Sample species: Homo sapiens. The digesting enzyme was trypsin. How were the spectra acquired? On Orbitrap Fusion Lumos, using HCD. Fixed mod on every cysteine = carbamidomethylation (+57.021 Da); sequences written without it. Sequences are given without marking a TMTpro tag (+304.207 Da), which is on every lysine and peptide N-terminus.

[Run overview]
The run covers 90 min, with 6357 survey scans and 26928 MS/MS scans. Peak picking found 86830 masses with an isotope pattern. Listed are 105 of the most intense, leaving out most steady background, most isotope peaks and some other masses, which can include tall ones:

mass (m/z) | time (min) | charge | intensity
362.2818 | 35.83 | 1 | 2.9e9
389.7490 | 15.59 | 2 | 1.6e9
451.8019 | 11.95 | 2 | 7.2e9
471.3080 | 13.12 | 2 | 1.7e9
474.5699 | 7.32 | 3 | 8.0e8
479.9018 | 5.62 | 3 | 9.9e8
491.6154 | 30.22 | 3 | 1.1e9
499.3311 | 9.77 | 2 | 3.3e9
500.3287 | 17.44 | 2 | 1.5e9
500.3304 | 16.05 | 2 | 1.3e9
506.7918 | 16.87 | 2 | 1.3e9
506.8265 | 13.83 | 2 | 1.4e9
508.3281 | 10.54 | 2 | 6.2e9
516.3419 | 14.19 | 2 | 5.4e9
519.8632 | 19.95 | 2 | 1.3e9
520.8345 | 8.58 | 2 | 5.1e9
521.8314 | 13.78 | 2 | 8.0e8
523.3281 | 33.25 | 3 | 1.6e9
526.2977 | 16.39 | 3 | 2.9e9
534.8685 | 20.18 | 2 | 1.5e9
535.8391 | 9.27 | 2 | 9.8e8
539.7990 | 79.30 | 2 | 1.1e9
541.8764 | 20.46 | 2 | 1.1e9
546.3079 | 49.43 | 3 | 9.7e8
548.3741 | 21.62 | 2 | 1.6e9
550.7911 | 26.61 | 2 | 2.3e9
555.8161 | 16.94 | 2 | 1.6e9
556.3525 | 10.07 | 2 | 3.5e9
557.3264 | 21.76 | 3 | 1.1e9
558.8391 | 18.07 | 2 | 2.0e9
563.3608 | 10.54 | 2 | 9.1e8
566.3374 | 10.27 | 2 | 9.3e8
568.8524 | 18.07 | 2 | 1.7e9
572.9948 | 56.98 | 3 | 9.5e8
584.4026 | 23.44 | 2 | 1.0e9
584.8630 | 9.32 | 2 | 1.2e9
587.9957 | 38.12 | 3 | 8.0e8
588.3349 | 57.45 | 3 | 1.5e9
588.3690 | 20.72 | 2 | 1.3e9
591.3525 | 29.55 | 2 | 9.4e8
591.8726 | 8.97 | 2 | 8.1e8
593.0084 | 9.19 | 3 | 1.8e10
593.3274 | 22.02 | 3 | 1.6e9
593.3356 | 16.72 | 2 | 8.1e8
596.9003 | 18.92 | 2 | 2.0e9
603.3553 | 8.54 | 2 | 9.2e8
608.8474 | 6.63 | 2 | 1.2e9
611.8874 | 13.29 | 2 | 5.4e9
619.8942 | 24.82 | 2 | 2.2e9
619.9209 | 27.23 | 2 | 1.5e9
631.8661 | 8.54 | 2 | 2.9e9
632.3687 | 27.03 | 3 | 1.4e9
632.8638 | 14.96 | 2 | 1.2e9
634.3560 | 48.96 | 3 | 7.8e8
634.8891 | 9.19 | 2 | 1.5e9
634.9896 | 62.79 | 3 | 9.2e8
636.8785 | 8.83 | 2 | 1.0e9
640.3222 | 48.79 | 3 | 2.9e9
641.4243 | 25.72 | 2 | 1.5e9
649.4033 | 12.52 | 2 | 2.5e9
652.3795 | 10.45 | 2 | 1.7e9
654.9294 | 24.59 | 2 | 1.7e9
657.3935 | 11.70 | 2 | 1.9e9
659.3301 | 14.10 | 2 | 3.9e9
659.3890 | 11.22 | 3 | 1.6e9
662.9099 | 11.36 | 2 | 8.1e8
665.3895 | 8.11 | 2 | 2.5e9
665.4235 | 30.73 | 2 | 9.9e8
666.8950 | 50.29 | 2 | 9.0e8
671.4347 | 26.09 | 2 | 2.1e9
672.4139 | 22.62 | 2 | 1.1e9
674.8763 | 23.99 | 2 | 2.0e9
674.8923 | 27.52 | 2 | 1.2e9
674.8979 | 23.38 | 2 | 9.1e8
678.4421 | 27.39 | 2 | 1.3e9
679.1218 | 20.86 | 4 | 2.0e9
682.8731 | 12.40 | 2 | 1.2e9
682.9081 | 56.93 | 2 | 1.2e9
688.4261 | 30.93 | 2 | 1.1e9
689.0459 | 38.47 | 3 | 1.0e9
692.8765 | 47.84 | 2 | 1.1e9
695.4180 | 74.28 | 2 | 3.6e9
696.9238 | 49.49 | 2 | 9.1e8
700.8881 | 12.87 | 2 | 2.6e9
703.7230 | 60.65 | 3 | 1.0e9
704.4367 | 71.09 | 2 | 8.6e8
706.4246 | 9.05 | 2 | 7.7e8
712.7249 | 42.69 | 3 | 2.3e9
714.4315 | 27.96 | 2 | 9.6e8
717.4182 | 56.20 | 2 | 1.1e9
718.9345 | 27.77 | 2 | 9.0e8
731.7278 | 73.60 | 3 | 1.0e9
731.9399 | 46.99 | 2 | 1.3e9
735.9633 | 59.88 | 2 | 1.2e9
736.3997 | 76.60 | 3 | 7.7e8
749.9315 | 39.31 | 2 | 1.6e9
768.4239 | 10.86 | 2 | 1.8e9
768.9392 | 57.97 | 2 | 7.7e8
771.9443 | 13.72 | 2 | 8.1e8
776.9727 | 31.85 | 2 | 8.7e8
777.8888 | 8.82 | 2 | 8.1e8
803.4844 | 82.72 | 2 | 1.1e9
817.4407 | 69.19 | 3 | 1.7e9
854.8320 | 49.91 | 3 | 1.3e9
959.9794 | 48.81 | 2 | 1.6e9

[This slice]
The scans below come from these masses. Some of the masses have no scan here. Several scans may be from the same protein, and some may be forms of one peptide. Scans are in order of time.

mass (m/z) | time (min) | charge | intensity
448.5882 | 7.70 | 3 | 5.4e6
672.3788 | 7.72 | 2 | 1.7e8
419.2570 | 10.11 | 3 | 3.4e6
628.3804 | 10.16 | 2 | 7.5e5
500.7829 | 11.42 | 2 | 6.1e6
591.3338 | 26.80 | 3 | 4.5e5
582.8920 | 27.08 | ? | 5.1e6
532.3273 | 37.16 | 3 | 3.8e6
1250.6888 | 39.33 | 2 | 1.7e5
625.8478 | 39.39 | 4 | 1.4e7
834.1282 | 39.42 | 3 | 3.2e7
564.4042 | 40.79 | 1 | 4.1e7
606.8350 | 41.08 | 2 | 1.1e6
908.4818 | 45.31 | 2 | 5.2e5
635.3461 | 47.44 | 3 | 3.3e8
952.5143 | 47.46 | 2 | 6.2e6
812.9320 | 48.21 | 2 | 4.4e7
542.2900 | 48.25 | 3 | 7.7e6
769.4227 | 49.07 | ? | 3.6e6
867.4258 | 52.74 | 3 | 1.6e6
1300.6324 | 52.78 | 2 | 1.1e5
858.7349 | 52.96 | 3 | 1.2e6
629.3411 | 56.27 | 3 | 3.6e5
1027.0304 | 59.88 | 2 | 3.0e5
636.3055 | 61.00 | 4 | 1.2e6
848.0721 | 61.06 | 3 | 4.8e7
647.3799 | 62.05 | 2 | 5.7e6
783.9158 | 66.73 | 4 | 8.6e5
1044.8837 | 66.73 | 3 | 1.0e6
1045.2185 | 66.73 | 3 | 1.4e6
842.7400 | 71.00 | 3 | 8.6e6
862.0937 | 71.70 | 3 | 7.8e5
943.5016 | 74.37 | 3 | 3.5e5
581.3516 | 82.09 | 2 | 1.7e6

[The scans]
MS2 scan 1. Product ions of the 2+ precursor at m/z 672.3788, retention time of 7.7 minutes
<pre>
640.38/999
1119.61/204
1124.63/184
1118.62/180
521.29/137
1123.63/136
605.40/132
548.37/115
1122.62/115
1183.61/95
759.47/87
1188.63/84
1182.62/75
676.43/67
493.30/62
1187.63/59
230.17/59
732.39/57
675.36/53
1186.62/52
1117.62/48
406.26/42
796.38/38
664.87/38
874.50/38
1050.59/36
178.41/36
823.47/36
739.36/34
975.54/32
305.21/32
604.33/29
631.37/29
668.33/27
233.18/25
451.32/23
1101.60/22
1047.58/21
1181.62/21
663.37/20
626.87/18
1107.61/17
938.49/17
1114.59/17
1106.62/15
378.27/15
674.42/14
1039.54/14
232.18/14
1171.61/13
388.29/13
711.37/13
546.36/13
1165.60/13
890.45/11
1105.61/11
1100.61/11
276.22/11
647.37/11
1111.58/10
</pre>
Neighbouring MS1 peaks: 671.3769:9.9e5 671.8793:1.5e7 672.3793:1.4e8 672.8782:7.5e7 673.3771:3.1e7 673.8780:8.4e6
Assignments: 451.32 y(1) +K; 548.37 y(2) +P; 605.40 y(3) +G; 676.43 y(4) +A; 823.47 y(5) +M(+15.99); 938.49 y(6) +D; 406.26 b(1) +T; 521.29 b(2) +D; 668.33 b(3) +M(+15.99); 739.36 b(4) +A; 796.38 b(5) +G; 759.47 y(5)-CH4SO; 874.50 y(6)-CH4SO; 604.33 b(3)-CH4SO; 675.36 b(4)-CH4SO; 732.39 b(5)-CH4SO; 378.27 a(1); 493.30 a(2); 711.37 a(4); 640.38 precursor-CH4SO^2; 663.37 precursor-H2O^2; 305.21 whole tag
Putative peptide: TDM(+15.99)AGPK
Conf.: 99%
Close rivals: none in contention
From: Carbonyl reductase [NADPH] 1 (CBR1, P16152)

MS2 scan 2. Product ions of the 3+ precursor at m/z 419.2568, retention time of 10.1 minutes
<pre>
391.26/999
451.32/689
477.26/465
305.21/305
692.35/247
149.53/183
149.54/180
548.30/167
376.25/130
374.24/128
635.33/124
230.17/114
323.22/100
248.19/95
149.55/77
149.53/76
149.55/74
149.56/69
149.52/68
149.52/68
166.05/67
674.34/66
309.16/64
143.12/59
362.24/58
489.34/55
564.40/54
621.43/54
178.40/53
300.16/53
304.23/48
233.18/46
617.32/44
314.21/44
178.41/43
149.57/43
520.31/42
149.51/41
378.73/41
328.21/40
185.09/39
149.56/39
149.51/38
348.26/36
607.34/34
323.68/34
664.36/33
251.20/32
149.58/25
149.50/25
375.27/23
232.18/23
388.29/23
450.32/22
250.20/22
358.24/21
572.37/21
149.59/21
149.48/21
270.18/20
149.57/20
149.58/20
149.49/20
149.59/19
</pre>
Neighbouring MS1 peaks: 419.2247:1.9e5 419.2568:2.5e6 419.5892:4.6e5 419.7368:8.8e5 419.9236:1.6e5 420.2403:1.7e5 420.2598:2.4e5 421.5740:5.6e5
Assignments: 451.32 y(1) +K; 564.40 y(2) +L; 621.43 y(3) +G; 362.24 b(1) +G; 477.26 b(2) +D; 548.30 b(3) +A; 635.33 b(4) +S; 692.35 b(5) +G; 617.32 b(4)-H2O; 674.34 b(5)-H2O; 520.31 a(3); 607.34 a(4); 664.36 a(5); 305.21 whole tag
Putative peptide: GDASGLK
Conf.: 98%
Close rivals: none in contention
From: Mitochondrial import receptor subunit TOM70 (TOMM70, O94826)

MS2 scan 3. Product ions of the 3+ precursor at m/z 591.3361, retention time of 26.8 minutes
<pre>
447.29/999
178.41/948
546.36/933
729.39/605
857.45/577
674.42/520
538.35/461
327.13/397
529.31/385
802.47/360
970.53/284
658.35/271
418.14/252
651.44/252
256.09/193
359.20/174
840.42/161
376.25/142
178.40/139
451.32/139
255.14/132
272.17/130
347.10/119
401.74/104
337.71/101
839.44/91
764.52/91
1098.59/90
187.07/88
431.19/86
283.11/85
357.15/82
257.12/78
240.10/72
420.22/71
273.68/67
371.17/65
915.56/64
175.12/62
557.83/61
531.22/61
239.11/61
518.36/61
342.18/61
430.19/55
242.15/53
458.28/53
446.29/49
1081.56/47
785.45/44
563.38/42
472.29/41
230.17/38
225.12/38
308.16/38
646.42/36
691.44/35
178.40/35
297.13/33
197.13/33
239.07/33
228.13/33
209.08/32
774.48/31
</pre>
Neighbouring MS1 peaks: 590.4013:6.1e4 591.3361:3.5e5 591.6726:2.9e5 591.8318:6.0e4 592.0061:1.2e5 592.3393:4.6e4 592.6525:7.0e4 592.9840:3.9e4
Assignments: 175.12 y(1) +R; 272.17 y(2) +P; 359.20 y(3) +S; 472.29 y(4) +L; 529.31 y(5) +G; 658.35 y(6) +E; 729.39 y(7) +A; 857.45 y(8) +Q; 970.53 y(9) +L; 1098.59 y(10) +Q; 376.25 b(1) +A; 447.29 b(2) +A; 546.36 b(3) +V; 674.42 b(4) +Q; 802.47 b(5) +Q; 915.56 b(6) +L; 255.14 y(2)-NH3; 342.18 y(3)-NH3; 228.13 y(4)-NH3^2; 839.44 y(8)-H2O; 840.42 y(8)-NH3; 420.22 y(8)-H2O^2; 1081.56 y(10)-NH3; 785.45 b(5)-NH3; 518.36 a(3); 646.42 a(4); 774.48 a(5); 187.07 int EG; 242.15 int QL; 257.12 int QQ
Putative peptide: AAVQQLQAEGLSPR
Conf.: 99%
Close rivals: none in contention
From: Carbonyl reductase [NADPH] 1 (CBR1, P16152) (or a close relative)

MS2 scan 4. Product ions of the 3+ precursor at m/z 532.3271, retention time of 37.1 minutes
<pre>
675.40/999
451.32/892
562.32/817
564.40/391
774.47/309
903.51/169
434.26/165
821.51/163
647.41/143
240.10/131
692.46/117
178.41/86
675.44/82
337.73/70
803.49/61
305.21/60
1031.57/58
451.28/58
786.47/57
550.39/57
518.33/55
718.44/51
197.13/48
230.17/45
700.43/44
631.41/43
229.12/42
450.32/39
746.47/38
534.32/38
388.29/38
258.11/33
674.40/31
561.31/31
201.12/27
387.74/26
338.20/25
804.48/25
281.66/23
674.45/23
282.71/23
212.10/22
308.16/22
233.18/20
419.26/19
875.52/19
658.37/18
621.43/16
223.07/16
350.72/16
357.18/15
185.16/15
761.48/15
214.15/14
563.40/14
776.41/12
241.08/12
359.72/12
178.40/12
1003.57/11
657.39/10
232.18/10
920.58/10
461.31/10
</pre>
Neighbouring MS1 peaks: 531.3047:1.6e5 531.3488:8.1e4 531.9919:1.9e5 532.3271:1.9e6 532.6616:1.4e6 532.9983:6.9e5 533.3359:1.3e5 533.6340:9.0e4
Assignments: 451.32 y(1) +K; 564.40 y(2) +L; 282.71 y(2)^2; 692.46 y(3) +Q; 821.51 y(4) +E; 920.58 y(5) +V; 434.26 b(1) +E; 562.32 b(2) +Q; 675.40 b(3) +L; 774.47 b(4) +V; 903.51 b(5) +E; 1031.57 b(6) +Q; 674.45 y(3)-H2O; 675.44 y(3)-NH3; 803.49 y(4)-H2O; 804.48 y(4)-NH3; 657.39 b(3)-H2O; 658.37 b(3)-NH3; 534.32 a(2); 647.41 a(3); 746.47 a(4); 875.52 a(5); 1003.57 a(6); 201.12 int VE-CO; 229.12 int VE; 240.10 int EQ-H2O; 258.11 int EQ; 357.18 int VEQ; 305.21 whole tag
Putative peptide: EQLVEQLK
Conf.: 99%
Close rivals: none in contention
From: RUN domain-containing protein 1 (RUNDC1, Q96C34)

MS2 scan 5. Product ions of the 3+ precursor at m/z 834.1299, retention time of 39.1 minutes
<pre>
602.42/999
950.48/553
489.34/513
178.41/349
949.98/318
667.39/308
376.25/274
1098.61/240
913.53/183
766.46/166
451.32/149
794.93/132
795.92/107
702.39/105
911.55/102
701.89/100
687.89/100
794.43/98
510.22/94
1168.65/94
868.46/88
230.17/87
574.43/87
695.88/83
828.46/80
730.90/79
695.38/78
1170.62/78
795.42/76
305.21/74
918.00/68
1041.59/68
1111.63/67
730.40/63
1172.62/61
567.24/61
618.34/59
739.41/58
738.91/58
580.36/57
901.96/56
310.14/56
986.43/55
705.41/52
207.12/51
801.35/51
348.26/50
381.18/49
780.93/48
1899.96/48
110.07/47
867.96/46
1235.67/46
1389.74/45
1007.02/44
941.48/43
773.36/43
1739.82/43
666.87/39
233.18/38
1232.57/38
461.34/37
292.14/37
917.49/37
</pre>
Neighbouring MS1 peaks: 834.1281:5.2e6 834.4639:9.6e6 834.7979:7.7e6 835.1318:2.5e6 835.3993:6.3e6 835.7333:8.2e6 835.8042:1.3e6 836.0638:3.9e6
Assignments: 451.32 y(1) +K; 580.36 y(2) +E; 667.39 y(3) +S; 766.46 y(4) +V; 913.53 y(5) +F; 1041.59 y(6) +Q; 1098.61 y(7) +G; 1235.67 y(8) +H; 618.34 y(8)^2; 666.87 y(9)^2 +P; 1389.74 y(10) +G; 695.38 y(10)^2; 795.42 y(12)^2 +AE; 949.98 y(15)^2 +PPD; 376.25 b(1) +A; 489.34 b(2) +L; 602.42 b(3) +L; 911.55 b(6) +PPD; 1111.63 b(8) +AE; 1168.65 b(9) +G; 701.89 b(11)^2 +PH; 730.40 b(12)^2 +G; 794.43 b(13)^2 +Q; 867.96 b(14)^2 +F; 917.49 b(15)^2 +V; 941.48 y(15)-NH3^2; 348.26 a(1); 461.34 a(2); 574.43 a(3); 828.46 precursor-NH3^3; 292.14 int GPH; 310.14 int PPD; 381.18 int PPDA; 510.22 int PPDAE; 567.24 int PPDAEG; 110.07 imm. H; 305.21 whole tag; 695.88 y(10)^2 13C; 702.39 b(11)^2 13C; 730.90 b(12)^2 13C; 794.93 b(13)^2 13C; 795.92 y(12)^2 13C; 868.46 b(14)^2 13C; 918.00 b(15)^2 13C; 950.48 y(15)^2 13C
Putative peptide: ALLPPDAEGPHGQFVSEK
Conf.: 99%
Close rivals: none in contention
From: Carbonyl reductase [NADPH] 1 (CBR1, P16152)

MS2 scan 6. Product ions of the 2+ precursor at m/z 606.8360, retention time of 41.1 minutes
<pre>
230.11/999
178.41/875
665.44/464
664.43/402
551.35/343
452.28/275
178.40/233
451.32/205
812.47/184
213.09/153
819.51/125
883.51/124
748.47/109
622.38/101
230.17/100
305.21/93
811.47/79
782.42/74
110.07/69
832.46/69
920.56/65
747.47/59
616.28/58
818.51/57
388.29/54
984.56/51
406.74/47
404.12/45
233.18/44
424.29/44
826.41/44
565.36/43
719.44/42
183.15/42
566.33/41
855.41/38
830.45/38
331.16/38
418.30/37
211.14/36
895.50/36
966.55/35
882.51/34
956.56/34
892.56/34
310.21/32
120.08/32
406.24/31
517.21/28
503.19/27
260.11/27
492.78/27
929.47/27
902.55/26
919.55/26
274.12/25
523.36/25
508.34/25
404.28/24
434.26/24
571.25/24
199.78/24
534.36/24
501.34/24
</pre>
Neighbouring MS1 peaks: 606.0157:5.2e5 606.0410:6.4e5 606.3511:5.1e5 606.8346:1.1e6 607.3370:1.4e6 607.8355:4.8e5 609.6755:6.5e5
Assignments: 230.11 y(2) +PN; 331.16 y(3) +T; 452.28 b(1) +F; 551.35 b(2) +V; 664.43 b(3) +L; 811.47 b(4) +M(+15.99); 882.51 b(5) +A; 213.09 y(2)-NH3; 747.47 b(4)-CH4SO; 818.51 b(5)-CH4SO; 919.55 b(6)-CH4SO; 424.29 a(1); 523.36 a(2); 120.08 imm. F; 305.21 whole tag
Putative peptide: FVLM(+15.99)ATPN
Conf.: 99%
Close rivals: none in contention
From: Arf-GAP with GTPase, ANK repeat and PH domain-containing protein 1 (AGAP1, Q9UPQ3)

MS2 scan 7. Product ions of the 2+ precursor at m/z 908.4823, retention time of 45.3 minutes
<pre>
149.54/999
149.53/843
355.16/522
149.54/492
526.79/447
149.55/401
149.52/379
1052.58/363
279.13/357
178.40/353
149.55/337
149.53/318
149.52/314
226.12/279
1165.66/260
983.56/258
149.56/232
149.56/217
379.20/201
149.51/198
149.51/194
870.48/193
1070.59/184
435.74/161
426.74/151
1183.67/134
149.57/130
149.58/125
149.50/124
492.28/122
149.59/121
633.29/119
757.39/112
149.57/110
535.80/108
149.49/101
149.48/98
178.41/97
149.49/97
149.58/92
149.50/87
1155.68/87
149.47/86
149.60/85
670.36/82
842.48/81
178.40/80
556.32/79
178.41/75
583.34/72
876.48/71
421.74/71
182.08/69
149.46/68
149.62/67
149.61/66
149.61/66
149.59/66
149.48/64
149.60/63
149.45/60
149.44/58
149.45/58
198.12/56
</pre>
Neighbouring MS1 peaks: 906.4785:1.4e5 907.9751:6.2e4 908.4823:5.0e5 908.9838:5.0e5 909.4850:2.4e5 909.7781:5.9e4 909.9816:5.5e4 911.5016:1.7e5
Assignments: 182.08 y(1) +Y; 279.13 y(2) +P; 633.29 y(5) +PQE; 556.32 b(2) +NH; 670.36 b(3) +N; 757.39 b(4) +S; 870.48 b(5) +L; 983.56 b(6) +L; 492.28 b(6)^2; 1070.59 b(7) +S; 535.80 b(7)^2; 1183.67 b(8) +L; 1052.58 b(7)-H2O; 526.79 b(7)-H2O^2; 1165.66 b(8)-H2O; 583.34 b(8)-H2O^2; 842.48 a(5); 1155.68 a(8); 355.16 int PQE
Putative peptide: NHNSLLSLPQEPY
Conf.: 99%
Close rivals: none in contention
From: Lysosomal alpha-glucosidase (GAA, P10253)

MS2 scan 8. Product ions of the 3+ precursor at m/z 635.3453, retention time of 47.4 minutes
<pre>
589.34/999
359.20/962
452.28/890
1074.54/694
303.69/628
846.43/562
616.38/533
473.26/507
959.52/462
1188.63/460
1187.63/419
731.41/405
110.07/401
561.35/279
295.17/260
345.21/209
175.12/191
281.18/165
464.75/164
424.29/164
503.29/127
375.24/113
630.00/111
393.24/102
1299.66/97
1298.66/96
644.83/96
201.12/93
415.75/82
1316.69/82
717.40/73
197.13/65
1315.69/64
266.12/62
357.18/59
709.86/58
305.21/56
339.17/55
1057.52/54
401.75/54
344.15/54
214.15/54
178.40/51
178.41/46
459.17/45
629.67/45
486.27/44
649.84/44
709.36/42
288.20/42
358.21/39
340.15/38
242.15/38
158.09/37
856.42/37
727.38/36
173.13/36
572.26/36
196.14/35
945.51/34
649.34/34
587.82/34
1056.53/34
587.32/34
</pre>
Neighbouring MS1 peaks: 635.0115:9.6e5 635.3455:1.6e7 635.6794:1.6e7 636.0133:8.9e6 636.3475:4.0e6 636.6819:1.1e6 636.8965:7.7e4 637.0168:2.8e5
Assignments: 175.12 y(1) +R; 288.20 y(2) +I; 375.24 y(3) +S; 503.29 y(4) +Q; 616.38 y(5) +L; 731.41 y(6) +D; 846.43 y(7) +D; 959.52 y(8) +I; 1074.54 y(9) +D; 1187.63 y(10) +L; 1315.69 y(11) +Q; 452.28 b(1) +F; 589.34 b(2) +H; 295.17 b(2)^2; 717.40 b(3) +Q; 359.20 b(3)^2; 415.75 b(4)^2 +L; 945.51 b(5) +D; 473.26 b(5)^2; 587.32 b(7)^2 +ID; 644.83 b(8)^2 +D; 158.09 y(1)-NH3; 358.21 y(3)-NH3; 486.27 y(4)-NH3; 1056.53 y(9)-H2O; 1057.52 y(9)-NH3; 1298.66 y(11)-NH3; 649.34 y(11)-H2O^2; 464.75 b(5)-NH3^2; 424.29 a(1); 561.35 a(2); 629.67 precursor-NH3^3; 173.13 int SI-CO; 201.12 int SI; 214.15 int QL-CO; 242.15 int QL; 266.12 int HQ; 344.15 int DID; 357.18 int QLD; 459.17 int DIDD; 110.07 imm. H; 305.21 whole tag; 587.82 b(7)^2 13C; 649.84 y(11)-H2O^2 13C; 1188.63 y(10) 13C; 1299.66 y(11)-NH3 13C; 1316.69 y(11) 13C
Putative peptide: FHQLDIDDLQSIR
Conf.: 99%
Close rivals: none in contention
From: Carbonyl reductase [NADPH] 1 (CBR1, P16152) (or a close relative)

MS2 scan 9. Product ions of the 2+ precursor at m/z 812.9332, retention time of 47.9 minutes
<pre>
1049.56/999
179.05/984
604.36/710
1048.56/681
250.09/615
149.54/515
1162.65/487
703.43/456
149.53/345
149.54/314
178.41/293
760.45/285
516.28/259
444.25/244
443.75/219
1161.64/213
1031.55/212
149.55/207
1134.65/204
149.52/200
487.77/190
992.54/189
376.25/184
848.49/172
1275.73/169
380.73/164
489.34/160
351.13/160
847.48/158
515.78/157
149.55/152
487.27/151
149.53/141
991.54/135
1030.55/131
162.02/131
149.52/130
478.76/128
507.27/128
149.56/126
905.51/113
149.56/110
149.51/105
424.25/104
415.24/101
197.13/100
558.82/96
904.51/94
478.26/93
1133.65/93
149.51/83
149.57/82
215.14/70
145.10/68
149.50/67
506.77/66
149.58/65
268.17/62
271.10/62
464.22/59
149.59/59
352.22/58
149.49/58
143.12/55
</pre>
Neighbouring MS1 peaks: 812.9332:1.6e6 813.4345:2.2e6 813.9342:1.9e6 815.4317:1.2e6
Assignments: 179.05 y(1) +C; 250.09 y(2) +A; 351.13 y(3) +T; 464.22 y(4) +L; 376.25 b(1) +A; 489.34 b(2) +L; 604.36 b(3) +D; 703.43 b(4) +V; 760.45 b(5) +G; 847.48 b(6) +S; 904.51 b(7) +G; 991.54 b(8) +S; 1048.56 b(9) +G; 1161.64 b(10) +I; 1030.55 b(9)-H2O; 1133.65 a(10); 848.49 b(6) 13C
Putative peptide: ALDVGSGSGILTAC
Conf.: 99%
Close rivals: none in contention
From: Protein-L-isoaspartate(D-aspartate) O-methyltransferase (PCMT1, P22061)

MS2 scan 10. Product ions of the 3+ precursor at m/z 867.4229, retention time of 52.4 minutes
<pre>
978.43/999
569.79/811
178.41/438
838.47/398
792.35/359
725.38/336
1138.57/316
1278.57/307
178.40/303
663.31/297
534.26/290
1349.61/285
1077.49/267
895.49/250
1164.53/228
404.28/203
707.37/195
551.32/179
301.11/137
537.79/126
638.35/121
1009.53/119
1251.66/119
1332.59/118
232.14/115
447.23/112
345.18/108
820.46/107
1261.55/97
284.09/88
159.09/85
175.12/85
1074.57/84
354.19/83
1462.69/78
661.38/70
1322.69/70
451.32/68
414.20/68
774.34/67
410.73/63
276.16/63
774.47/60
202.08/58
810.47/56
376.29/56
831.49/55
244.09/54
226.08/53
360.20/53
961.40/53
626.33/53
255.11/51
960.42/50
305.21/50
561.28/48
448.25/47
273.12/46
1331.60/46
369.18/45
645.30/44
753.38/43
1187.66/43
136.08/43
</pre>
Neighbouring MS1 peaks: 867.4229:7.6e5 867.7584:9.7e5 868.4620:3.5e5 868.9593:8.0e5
Assignments: 175.12 y(1) +R; 232.14 y(2) +G; 360.20 y(3) +Q; 447.23 y(4) +S; 534.26 y(5) +S; 663.31 y(6) +E; 792.35 y(7) +E; 978.43 y(8) +W; 1077.49 y(9) +V; 1164.53 y(10) +S; 1278.57 y(11) +N; 1349.61 y(12) +A; 1462.69 y(13) +L; 404.28 b(1) +V; 551.32 b(2) +M(+15.99); 638.35 b(3) +S; 725.38 b(4) +S; 838.47 b(5) +I; 895.49 b(6) +G; 1009.53 b(7) +N; 1138.57 b(8) +E; 1251.66 b(9) +L; 1322.69 b(10) +A; 645.30 y(6)-H2O; 774.34 y(7)-H2O; 960.42 y(8)-H2O; 961.40 y(8)-NH3; 1261.55 y(11)-NH3; 1331.60 y(12)-H2O; 1332.59 y(12)-NH3; 661.38 b(4)-CH4SO; 707.37 b(4)-H2O; 774.47 b(5)-CH4SO; 820.46 b(5)-H2O; 831.49 b(6)-CH4SO; 1074.57 b(8)-CH4SO; 1187.66 b(9)-CH4SO; 376.29 a(1); 810.47 a(5); 202.08 int NS; 226.08 int NE-H2O; 244.09 int NE; 255.11 int ANS-H2O; 273.12 int ANS; 301.11 int GNE; 414.20 int IGNE; 159.09 imm. W; 305.21 whole tag
Putative peptide: VM(+15.99)SSIGNELANSVWEESSQGR
Conf.: 99%
Close rivals: none in contention
From: Arf-GAP with GTPase, ANK repeat and PH domain-containing protein 1 (AGAP1, Q9UPQ3)

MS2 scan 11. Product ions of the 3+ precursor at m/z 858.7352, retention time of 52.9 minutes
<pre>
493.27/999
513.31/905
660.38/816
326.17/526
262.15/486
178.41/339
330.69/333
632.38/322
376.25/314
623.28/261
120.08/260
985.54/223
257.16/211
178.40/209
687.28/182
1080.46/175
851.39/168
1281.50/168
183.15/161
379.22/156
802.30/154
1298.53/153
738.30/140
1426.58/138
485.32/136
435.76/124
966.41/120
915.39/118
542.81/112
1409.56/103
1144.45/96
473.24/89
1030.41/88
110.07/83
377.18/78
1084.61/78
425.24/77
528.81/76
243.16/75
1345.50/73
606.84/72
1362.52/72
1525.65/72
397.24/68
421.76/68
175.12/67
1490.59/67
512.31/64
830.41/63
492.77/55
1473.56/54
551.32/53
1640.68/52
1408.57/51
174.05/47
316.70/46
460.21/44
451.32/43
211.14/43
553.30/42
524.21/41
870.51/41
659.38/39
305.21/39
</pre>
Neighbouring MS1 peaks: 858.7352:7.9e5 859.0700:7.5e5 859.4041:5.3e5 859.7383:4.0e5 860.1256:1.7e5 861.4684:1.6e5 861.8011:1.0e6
Assignments: 175.12 y(1) +R; 262.15 y(2) +S; 377.18 y(3) +D; 524.21 y(4) +M(+15.99); 687.28 y(5) +Y; 802.30 y(6) +D; 915.39 y(7) +L; 1030.41 y(8) +D; 1144.45 y(9) +N; 1362.52 y(10) +W(+31.99); 1490.59 y(11) +Q; 376.25 b(1) +A; 513.31 b(2) +H; 257.16 b(2)^2; 660.38 b(3) +F; 330.69 b(3)^2; 379.22 b(4)^2 +P; 870.51 b(5) +L; 435.76 b(5)^2; 985.54 b(6) +D; 493.27 b(6)^2; 1084.61 b(7) +V; 542.81 b(7)^2; 606.84 b(8)^2 +Q; 830.41 b(11)^2 +W(+31.99)ND; 460.21 y(4)-CH4SO; 623.28 y(5)-CH4SO; 738.30 y(6)-CH4SO; 851.39 y(7)-CH4SO; 966.41 y(8)-CH4SO; 1080.46 y(9)-CH4SO; 1298.53 y(10)-CH4SO; 1345.50 y(10)-NH3; 1426.58 y(11)-CH4SO; 1473.56 y(11)-NH3; 1525.65 y(12)-CH4SO; 1640.68 y(13)-CH4SO; 485.32 a(2); 632.38 a(3); 183.15 int PL-CO; 211.14 int PL; 326.17 int PLD; 425.24 int PLDV; 473.24 int FPLD; 553.30 int PLDVQ; 110.07 imm. H; 120.08 imm. F; 305.21 whole tag
Putative peptide: AHFPLDVQW(+31.99)NDLDYM(+15.99)DSR
Conf.: 90%
Close rivals: none in contention
From: Lysosomal alpha-glucosidase (GAA, P10253)

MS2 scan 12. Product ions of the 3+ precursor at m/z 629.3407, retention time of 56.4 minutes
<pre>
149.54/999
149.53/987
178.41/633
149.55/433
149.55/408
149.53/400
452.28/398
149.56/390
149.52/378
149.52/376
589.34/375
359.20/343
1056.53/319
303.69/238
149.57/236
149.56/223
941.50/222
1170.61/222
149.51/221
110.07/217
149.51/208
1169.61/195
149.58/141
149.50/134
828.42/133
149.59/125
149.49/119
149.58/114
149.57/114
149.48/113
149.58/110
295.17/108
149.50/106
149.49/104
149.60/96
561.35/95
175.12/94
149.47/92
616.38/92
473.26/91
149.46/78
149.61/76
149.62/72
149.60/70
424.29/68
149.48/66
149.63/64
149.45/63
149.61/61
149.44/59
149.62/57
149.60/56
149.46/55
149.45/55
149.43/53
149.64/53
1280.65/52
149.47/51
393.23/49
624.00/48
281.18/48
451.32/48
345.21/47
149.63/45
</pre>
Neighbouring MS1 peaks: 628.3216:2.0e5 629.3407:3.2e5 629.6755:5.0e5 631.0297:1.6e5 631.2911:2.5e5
Assignments: 175.12 y(1) +R; 616.38 y(5); 828.42 y(7) +D(-18.01)D; 941.50 y(8) +I; 1056.53 y(9) +D; 1169.61 y(10) +L; 452.28 b(1) +F; 589.34 b(2) +H; 295.17 b(2)^2; 359.20 b(3)^2 +Q; 473.26 b(5)^2 +LD; 1280.65 y(11)-NH3; 424.29 a(1); 561.35 a(2); 110.07 imm. H; 1170.61 y(10) 13C
Putative peptide: FHQLDID(-18.01)DLQSIR
Conf.: 45%
Close rivals: FHQLDIDD(-18.01)LQSIR (45%)
From: Carbonyl reductase [NADPH] 1 (CBR1, P16152) (or a close relative)

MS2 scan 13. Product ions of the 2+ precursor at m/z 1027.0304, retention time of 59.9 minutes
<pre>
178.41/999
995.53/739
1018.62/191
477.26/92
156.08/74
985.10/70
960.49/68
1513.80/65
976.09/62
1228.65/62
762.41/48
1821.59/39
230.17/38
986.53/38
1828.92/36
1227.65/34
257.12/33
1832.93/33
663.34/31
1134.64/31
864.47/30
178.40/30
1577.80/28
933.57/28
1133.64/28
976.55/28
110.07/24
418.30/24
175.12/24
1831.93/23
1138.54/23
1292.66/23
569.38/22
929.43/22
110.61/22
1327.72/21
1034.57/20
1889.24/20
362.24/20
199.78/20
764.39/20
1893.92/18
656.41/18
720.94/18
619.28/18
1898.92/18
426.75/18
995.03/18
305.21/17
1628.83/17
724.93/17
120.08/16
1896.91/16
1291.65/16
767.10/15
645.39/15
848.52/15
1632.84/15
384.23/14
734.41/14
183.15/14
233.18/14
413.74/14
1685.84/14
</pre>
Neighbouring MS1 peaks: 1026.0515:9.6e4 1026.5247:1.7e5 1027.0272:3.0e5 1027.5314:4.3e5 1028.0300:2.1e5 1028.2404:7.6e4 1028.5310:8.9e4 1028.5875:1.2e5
Assignments: 175.12 y(1) +R; 569.38 y(5); 656.41 y(6) +S; 1291.65 y(12); 362.24 b(1) +G; 477.26 b(2) +D; 663.34 b(3) +W; 762.41 b(4) +V; 1227.65 y(12)-CH4SO; 734.41 a(4); 995.03 precursor-CH4SO^2; 305.21 whole tag; 1292.66 y(12) 13C
Putative peptide: GDWVSCGAM(+15.99)LSPLLAR
Conf.: 90%
Close rivals: none in contention
From: Ectonucleoside triphosphate diphosphohydrolase 7 (ENTPD7, Q9NQZ7)

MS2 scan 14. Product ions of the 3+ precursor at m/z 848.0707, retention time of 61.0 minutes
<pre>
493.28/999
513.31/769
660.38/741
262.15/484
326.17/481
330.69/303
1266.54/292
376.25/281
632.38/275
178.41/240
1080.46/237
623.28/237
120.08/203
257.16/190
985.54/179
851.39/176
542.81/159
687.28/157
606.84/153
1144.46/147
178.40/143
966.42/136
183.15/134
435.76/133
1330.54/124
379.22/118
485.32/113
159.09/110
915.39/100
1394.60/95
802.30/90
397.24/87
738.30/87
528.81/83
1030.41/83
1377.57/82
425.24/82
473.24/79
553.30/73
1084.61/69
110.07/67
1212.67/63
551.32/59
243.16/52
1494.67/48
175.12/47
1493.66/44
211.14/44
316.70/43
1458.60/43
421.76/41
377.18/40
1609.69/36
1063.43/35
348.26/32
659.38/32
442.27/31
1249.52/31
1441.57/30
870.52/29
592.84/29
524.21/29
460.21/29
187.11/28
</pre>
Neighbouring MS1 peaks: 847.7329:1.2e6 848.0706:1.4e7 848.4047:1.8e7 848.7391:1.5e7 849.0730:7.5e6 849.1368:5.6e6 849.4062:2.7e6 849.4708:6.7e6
Against scan 11, the neutral mass is about 31.99 Da lighter. Shared peaks include that scan's y(2), y(3), y(4), y(5), y(6), y(7), y(8) and y(9). Moved by the same mass: that scan's y(10) to 1330.54, y(11) to 1458.60.
Assignments: 175.12 y(1) +R; 262.15 y(2) +S; 377.18 y(3) +D; 524.21 y(4) +M(+15.99); 687.28 y(5) +Y; 802.30 y(6) +D; 915.39 y(7) +L; 1030.41 y(8) +D; 1144.46 y(9) +N; 1330.54 y(10) +W; 1458.60 y(11) +Q; 376.25 b(1) +A; 513.31 b(2) +H; 257.16 b(2)^2; 660.38 b(3) +F; 330.69 b(3)^2; 379.22 b(4)^2 +P; 870.52 b(5) +L; 435.76 b(5)^2; 985.54 b(6) +D; 493.28 b(6)^2; 1084.61 b(7) +V; 542.81 b(7)^2; 1212.67 b(8) +Q; 606.84 b(8)^2; 460.21 y(4)-CH4SO; 623.28 y(5)-CH4SO; 738.30 y(6)-CH4SO; 851.39 y(7)-CH4SO; 966.42 y(8)-CH4SO; 1080.46 y(9)-CH4SO; 1266.54 y(10)-CH4SO; 1394.60 y(11)-CH4SO; 1441.57 y(11)-NH3; 1493.66 y(12)-CH4SO; 348.26 a(1); 485.32 a(2); 632.38 a(3); 183.15 int PL-CO; 211.14 int PL; 326.17 int PLD; 425.24 int PLDV; 473.24 int FPLD; 553.30 int PLDVQ; 110.07 imm. H; 120.08 imm. F; 159.09 imm. W; 1494.67 y(12)-CH4SO 13C
Putative peptide: AHFPLDVQWNDLDYM(+15.99)DSR
Conf.: 99%
Close rivals: none in contention
From: Lysosomal alpha-glucosidase (GAA, P10253)

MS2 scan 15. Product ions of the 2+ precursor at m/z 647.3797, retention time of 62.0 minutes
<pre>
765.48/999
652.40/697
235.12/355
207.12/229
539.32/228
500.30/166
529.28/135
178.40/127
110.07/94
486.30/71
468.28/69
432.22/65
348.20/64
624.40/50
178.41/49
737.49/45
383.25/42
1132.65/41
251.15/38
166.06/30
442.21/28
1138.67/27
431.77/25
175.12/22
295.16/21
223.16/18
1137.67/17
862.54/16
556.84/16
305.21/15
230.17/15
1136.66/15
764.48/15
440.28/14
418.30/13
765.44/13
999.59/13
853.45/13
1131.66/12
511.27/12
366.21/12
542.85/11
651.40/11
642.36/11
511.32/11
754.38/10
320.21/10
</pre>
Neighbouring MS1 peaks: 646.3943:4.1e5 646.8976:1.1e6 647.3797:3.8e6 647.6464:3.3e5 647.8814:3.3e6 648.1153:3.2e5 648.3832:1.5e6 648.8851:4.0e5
Assignments: 295.16 y(2) +LY; 432.22 y(3) +H; 529.28 y(4) +P; 642.36 y(5) +L; 468.28 b(1) +Y; 539.32 b(2) +A; 652.40 b(3) +L; 765.48 b(4) +L; 862.54 b(5) +P; 999.59 b(6) +H; 500.30 b(6)^2; 556.84 b(7)^2 +L; 511.27 y(4)-H2O; 440.28 a(1); 511.32 a(2); 624.40 a(3); 737.49 a(4); 207.12 int PH-CO; 223.16 int HL-CO; 235.12 int PH; 251.15 int HL; 348.20 int LPH; 110.07 imm. H; 305.21 whole tag
Putative peptide: YALLPHLY
Conf.: 99%
Close rivals: none in contention
From: Lysosomal alpha-glucosidase (GAA, P10253)

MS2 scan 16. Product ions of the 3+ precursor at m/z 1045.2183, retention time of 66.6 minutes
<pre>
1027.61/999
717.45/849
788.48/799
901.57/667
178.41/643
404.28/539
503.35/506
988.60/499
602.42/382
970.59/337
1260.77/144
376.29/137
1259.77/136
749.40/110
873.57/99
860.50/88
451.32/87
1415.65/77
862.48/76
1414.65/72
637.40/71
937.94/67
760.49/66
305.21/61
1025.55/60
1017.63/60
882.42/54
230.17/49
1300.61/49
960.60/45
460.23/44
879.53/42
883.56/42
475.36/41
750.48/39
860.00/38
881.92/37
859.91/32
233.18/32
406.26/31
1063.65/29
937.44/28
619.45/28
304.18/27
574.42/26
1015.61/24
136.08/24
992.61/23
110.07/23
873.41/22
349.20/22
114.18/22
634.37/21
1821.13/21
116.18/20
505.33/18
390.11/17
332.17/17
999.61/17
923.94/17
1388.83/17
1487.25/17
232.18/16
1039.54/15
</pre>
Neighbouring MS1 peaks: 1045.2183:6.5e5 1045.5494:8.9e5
Assignments: 451.32 y(1) +K; 637.40 y(2) +W; 750.48 y(3) +L; 879.53 y(4) +E; 992.61 y(5) +I; 1063.65 y(6) +A; 1259.77 y(8) +PV; 860.00 y(12)^2; 406.26 b(1) +T; 505.33 b(2) +V; 634.37 b(3) +E; 749.40 b(4) +D; 862.48 b(5) +I; 1025.55 b(6) +Y; 1300.61 b(8) +CD; 1414.65 b(9) +N; 873.41 b(12)^2 +PPH; 937.44 b(13)^2 +Q; 110.07 imm. H; 136.08 imm. Y; 305.21 whole tag; 860.50 y(12)^2 13C; 937.94 b(13)^2 13C; 1260.77 y(8) 13C; 1415.65 b(9) 13C
Putative peptide: TVEDIYCDNPPHQPVAIELWK as its M+1 isotope
Conf.: 90%
Close rivals: none in contention
From: NADH dehydrogenase (ubiquinone) complex I, assembly factor 6 (NDUFAF6, Q330K2)

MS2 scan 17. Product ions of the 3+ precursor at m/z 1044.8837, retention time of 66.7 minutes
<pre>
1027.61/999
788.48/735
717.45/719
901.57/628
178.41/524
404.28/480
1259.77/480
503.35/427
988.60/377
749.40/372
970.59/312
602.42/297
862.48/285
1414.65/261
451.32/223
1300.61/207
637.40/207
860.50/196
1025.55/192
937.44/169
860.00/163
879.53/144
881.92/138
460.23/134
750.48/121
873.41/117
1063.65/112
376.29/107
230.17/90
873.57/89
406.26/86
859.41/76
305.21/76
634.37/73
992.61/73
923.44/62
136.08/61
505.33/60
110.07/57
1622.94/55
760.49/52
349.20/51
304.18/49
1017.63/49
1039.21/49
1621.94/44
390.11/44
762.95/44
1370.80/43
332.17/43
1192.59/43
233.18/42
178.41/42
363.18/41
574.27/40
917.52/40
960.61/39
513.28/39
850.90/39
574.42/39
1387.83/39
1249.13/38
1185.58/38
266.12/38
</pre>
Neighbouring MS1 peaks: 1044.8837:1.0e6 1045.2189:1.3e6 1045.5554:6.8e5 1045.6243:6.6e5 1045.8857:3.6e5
Assignments: 451.32 y(1) +K; 637.40 y(2) +W; 750.48 y(3) +L; 879.53 y(4) +E; 992.61 y(5) +I; 1063.65 y(6) +A; 1259.77 y(8) +PV; 1387.83 y(9) +Q; 762.95 y(10)^2 +H; 1621.94 y(11) +P; 860.00 y(12)^2 +P; 406.26 b(1) +T; 505.33 b(2) +V; 634.37 b(3) +E; 749.40 b(4) +D; 862.48 b(5) +I; 1025.55 b(6) +Y; 1185.58 b(7) +C; 1300.61 b(8) +D; 1414.65 b(9) +N; 873.41 b(12)^2 +PPH; 937.44 b(13)^2 +Q; 1370.80 y(9)-NH3; 1039.21 precursor-NH3^3; 332.17 int PPH; 363.18 int PHQ; 390.11 int CDN; 460.23 int PPHQ; 110.07 imm. H; 136.08 imm. Y; 305.21 whole tag; 860.50 y(12)^2 13C; 1622.94 y(11) 13C
Putative peptide: TVEDIYCDNPPHQPVAIELWK
Conf.: 99%
Close rivals: none in contention
From: NADH dehydrogenase (ubiquinone) complex I, assembly factor 6 (NDUFAF6, Q330K2)

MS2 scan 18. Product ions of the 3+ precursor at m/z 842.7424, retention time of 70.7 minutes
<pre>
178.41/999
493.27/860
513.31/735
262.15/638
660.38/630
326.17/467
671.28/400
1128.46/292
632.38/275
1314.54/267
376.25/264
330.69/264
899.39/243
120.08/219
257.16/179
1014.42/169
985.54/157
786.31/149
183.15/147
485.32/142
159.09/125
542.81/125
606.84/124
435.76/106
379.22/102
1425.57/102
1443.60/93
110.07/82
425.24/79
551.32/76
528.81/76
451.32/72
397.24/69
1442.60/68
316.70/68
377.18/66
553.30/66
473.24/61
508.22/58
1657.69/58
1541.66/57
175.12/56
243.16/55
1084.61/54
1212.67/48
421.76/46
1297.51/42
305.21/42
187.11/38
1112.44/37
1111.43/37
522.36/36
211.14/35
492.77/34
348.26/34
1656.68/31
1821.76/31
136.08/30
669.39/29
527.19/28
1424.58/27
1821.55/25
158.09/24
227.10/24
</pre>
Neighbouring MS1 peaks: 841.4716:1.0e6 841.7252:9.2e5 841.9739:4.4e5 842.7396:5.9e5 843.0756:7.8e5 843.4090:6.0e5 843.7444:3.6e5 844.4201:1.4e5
Against scan 14, this peptide measures about 15.98 Da lighter. Recurring here: scan 14's b(6)^2, b(7), b(7)^2, b(8), b(8)^2, y(1), y(2) and y(3). Moved by the same mass: scan 14's y(4) to 508.22, y(5) to 671.28, y(6) to 786.31, y(7) to 899.39, y(8) to 1014.42.
Assignments: 175.12 y(1) +R; 262.15 y(2) +S; 377.18 y(3) +D; 508.22 y(4) +M; 671.28 y(5) +Y; 786.31 y(6) +D; 899.39 y(7) +L; 1014.42 y(8) +D; 1128.46 y(9) +N; 1314.54 y(10) +W; 1442.60 y(11) +Q; 1541.66 y(12) +V; 1656.68 y(13) +D; 376.25 b(1) +A; 513.31 b(2) +H; 257.16 b(2)^2; 660.38 b(3) +F; 330.69 b(3)^2; 379.22 b(4)^2 +P; 435.76 b(5)^2 +L; 985.54 b(6) +D; 493.27 b(6)^2; 1084.61 b(7) +V; 542.81 b(7)^2; 1212.67 b(8) +Q; 606.84 b(8)^2; 158.09 y(1)-NH3; 1111.43 y(9)-NH3; 1297.51 y(10)-NH3; 1424.58 y(11)-H2O; 1425.57 y(11)-NH3; 348.26 a(1); 485.32 a(2); 632.38 a(3); 183.15 int PL-CO; 211.14 int PL; 326.17 int PLD; 425.24 int PLDV; 473.24 int FPLD; 553.30 int PLDVQ; 110.07 imm. H; 120.08 imm. F; 136.08 imm. Y; 159.09 imm. W; 305.21 whole tag; 1112.44 y(9)-NH3 13C; 1443.60 y(11) 13C; 1657.69 y(13) 13C
Putative peptide: AHFPLDVQWNDLDYMDSR
Conf.: 99%
Close rivals: none in contention
From: Lysosomal alpha-glucosidase (GAA, P10253)

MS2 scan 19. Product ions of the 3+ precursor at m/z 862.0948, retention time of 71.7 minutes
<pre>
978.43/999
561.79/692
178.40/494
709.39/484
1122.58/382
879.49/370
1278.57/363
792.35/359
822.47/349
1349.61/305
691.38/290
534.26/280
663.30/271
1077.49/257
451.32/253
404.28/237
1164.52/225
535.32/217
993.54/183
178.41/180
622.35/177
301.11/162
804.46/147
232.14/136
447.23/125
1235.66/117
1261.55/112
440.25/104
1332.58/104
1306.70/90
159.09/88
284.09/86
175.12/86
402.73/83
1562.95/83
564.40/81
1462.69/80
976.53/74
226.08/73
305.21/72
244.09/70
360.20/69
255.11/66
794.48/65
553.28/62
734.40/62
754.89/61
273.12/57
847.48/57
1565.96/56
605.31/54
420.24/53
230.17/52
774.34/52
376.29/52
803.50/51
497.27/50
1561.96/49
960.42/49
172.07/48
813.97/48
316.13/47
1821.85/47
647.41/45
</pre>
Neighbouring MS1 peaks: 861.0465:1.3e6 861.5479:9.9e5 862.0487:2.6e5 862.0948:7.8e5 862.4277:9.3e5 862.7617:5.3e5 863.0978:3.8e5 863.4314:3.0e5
Compared with scan 10, this peptide measures about 15.98 Da lighter. The peaks in common include that scan's y(6), y(7), y(8), y(9), y(10), y(11), y(12) and y(13). Moved by the same mass: that scan's b(2) to 535.32, b(3) to 622.35, b(4) to 709.39, b(5) to 822.47, b(6) to 879.49.
Assignments: 175.12 y(1) +R; 232.14 y(2) +G; 360.20 y(3) +Q; 447.23 y(4) +S; 534.26 y(5) +S; 663.30 y(6) +E; 792.35 y(7) +E; 978.43 y(8) +W; 1077.49 y(9) +V; 1164.52 y(10) +S; 1278.57 y(11) +N; 1349.61 y(12) +A; 1462.69 y(13) +L; 404.28 b(1) +V; 535.32 b(2) +M; 622.35 b(3) +S; 709.39 b(4) +S; 822.47 b(5) +I; 879.49 b(6) +G; 993.54 b(7) +N; 1122.58 b(8) +E; 1235.66 b(9) +L; 1306.70 b(10) +A; 774.34 y(7)-H2O; 960.42 y(8)-H2O; 1261.55 y(11)-NH3; 1332.58 y(12)-NH3; 691.38 b(4)-H2O; 804.46 b(5)-H2O; 376.29 a(1); 794.48 a(5); 172.07 int GN; 226.08 int NE-H2O; 244.09 int NE; 255.11 int ANS-H2O; 273.12 int ANS; 301.11 int GNE; 316.13 int WE; 159.09 imm. W; 305.21 whole tag
Putative peptide: VMSSIGNELANSVWEESSQGR
Conf.: 99%
Close rivals: none in contention
From: Arf-GAP with GTPase, ANK repeat and PH domain-containing protein 1 (AGAP1, Q9UPQ3)

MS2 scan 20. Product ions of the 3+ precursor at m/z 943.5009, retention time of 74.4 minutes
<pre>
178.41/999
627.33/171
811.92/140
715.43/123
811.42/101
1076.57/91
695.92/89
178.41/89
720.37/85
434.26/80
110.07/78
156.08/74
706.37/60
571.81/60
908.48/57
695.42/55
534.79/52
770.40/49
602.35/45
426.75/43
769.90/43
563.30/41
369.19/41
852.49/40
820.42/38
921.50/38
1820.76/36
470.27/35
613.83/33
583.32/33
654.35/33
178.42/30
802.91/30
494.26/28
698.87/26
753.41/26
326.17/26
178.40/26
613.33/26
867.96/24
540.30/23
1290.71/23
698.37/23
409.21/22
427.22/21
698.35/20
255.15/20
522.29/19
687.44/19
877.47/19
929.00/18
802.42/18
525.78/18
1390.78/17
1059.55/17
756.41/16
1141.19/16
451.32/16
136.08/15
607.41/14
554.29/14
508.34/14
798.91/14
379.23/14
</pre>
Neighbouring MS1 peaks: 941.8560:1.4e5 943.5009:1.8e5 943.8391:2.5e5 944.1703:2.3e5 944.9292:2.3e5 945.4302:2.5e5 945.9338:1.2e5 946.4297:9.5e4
Assignments: 156.08 y(1) +H; 255.15 y(2) +V; 369.19 y(3) +N; 583.32 y(5) +TI; 698.35 y(6) +D; 908.48 y(8) +PL; 1076.57 y(10) +PA; 1290.71 y(12) +TL; 434.26 b(1) +E; 602.35 b(3) +PA; 715.43 b(4) +I; 852.49 b(5) +H; 426.75 b(5)^2; 470.27 b(6)^2 +S; 534.79 b(7)^2 +E; 563.30 b(8)^2 +G; 627.33 b(9)^2 +Q; 720.37 b(10)^2 +W; 769.90 b(11)^2 +V; 820.42 b(12)^2 +T; 1059.55 y(10)-NH3; 921.50 b(6)-H2O; 525.78 b(7)-H2O^2; 554.29 b(8)-H2O^2; 867.96 b(13)-H2O^2; 687.44 a(4); 326.17 int PLD; 379.23 int LPAP; 427.22 int PLDT; 494.26 int PAPLD; 540.30 int PLDTI; 654.35 int PLDTIN; 110.07 imm. H; 770.40 b(11)^2 13C
Putative peptide: EPAIHSEGQWVTLPAPLDTINVH
Conf.: 99%
Close rivals: none in contention
From: Lysosomal alpha-glucosidase (GAA, P10253)

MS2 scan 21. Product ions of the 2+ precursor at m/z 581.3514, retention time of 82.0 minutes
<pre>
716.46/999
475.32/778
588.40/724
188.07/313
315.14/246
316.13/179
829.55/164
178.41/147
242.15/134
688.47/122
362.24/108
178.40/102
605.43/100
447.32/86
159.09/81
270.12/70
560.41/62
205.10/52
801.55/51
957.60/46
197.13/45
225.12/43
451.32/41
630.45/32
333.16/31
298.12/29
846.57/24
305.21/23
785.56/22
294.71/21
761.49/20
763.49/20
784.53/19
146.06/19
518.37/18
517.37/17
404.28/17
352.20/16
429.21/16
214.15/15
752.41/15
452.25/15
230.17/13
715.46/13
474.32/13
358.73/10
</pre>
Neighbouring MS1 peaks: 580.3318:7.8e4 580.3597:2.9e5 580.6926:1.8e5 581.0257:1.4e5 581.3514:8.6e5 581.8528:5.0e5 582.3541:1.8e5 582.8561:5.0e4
Assignments: 205.10 y(1) +W; 333.16 y(2) +Q; 362.24 b(1) +G; 475.32 b(2) +L; 588.40 b(3) +L; 716.46 b(4) +Q; 829.55 b(5) +L; 957.60 b(6) +Q; 315.14 y(2)-H2O; 316.13 y(2)-NH3; 429.21 y(3)-NH3; 447.32 a(2); 560.41 a(3); 688.47 a(4); 801.55 a(5); 214.15 int LQ-CO; 242.15 int LQ; 159.09 imm. W; 305.21 whole tag
Putative peptide: GLLQLQW
Conf.: 99%
Close rivals: none in contention
From: Mitochondrial import receptor subunit TOM70 (TOMM70, O94826)

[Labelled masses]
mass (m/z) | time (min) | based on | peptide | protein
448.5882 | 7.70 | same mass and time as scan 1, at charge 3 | TDM(+15.99)AGPK | CBR1
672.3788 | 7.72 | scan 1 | TDM(+15.99)AGPK | CBR1
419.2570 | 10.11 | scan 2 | GDASGLK | TOMM70
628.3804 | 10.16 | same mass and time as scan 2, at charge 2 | GDASGLK | TOMM70
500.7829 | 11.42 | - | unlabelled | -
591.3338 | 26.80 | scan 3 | AAVQQLQAEGLSPR | CBR1 (or a close relative)
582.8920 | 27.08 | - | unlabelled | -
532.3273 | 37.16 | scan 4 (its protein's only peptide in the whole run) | EQLVEQLK | RUNDC1 (rests on one peptide)
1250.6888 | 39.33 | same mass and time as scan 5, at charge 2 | ALLPPDAEGPHGQFVSEK | CBR1
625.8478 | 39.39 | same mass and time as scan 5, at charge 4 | ALLPPDAEGPHGQFVSEK | CBR1
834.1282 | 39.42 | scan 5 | ALLPPDAEGPHGQFVSEK | CBR1
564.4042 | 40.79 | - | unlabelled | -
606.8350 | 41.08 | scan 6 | FVLM(+15.99)ATPN | AGAP1
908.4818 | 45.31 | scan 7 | NHNSLLSLPQEPY | GAA
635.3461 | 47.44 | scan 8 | FHQLDIDDLQSIR | CBR1 (or a close relative)
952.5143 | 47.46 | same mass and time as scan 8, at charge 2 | FHQLDIDDLQSIR | CBR1 (or a close relative)
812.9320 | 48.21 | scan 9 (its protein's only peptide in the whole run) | ALDVGSGSGILTAC | PCMT1 (rests on one peptide)
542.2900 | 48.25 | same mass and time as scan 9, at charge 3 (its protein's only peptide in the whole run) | ALDVGSGSGILTAC | PCMT1 (rests on one peptide)
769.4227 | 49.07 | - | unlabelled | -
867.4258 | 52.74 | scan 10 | VM(+15.99)SSIGNELANSVWEESSQGR | AGAP1
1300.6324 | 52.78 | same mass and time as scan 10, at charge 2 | VM(+15.99)SSIGNELANSVWEESSQGR | AGAP1
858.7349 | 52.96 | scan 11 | AHFPLDVQW(+31.99)NDLDYM(+15.99)DSR | GAA
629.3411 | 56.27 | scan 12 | FHQLDID(-18.01)DLQSIR (site uncertain) | CBR1 (or a close relative)
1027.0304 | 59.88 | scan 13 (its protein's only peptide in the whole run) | GDWVSCGAM(+15.99)LSPLLAR | ENTPD7 (rests on one peptide)
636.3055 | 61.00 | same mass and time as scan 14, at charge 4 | AHFPLDVQWNDLDYM(+15.99)DSR | GAA
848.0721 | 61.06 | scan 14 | AHFPLDVQWNDLDYM(+15.99)DSR | GAA
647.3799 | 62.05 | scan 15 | YALLPHLY | GAA
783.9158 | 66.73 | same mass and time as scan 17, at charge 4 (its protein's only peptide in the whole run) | TVEDIYCDNPPHQPVAIELWK | NDUFAF6 (rests on one peptide)
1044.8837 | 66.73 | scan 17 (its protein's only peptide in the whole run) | TVEDIYCDNPPHQPVAIELWK | NDUFAF6 (rests on one peptide)
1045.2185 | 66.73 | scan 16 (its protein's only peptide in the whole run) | TVEDIYCDNPPHQPVAIELWK as its M+1 isotope | NDUFAF6 (rests on one peptide)
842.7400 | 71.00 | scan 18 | AHFPLDVQWNDLDYMDSR | GAA
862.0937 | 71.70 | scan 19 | VMSSIGNELANSVWEESSQGR | AGAP1
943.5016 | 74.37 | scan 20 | EPAIHSEGQWVTLPAPLDTINVH | GAA
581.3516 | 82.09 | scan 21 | GLLQLQW | TOMM70

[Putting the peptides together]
- Scans 1, 3, 5, 8 and 12: 4 peptides of Carbonyl reductase [NADPH] 1 (CBR1, P16152). These scans cover residues 45-71, 233-239 and 255-272 of its 277 residues. 2 of the peptides could also come from a close relative.
- Scans 2 and 21: 2 peptides of Mitochondrial import receptor subunit TOM70 (TOMM70, O94826). These scans cover residues 72-78 and 517-523 of its 608 residues.
- Scans 6, 10 and 19: 2 peptides of Arf-GAP with GTPase, ANK repeat and PH domain-containing protein 1 (AGAP1, Q9UPQ3). These scans cover residues 676-696 and 831-838 of its 857 residues.
- Scans 7, 11, 14, 15, 18 and 20: 4 peptides of Lysosomal alpha-glucosidase (GAA, P10253). These scans cover residues 394-411, 673-685, 703-710 and 795-817 of its 952 residues.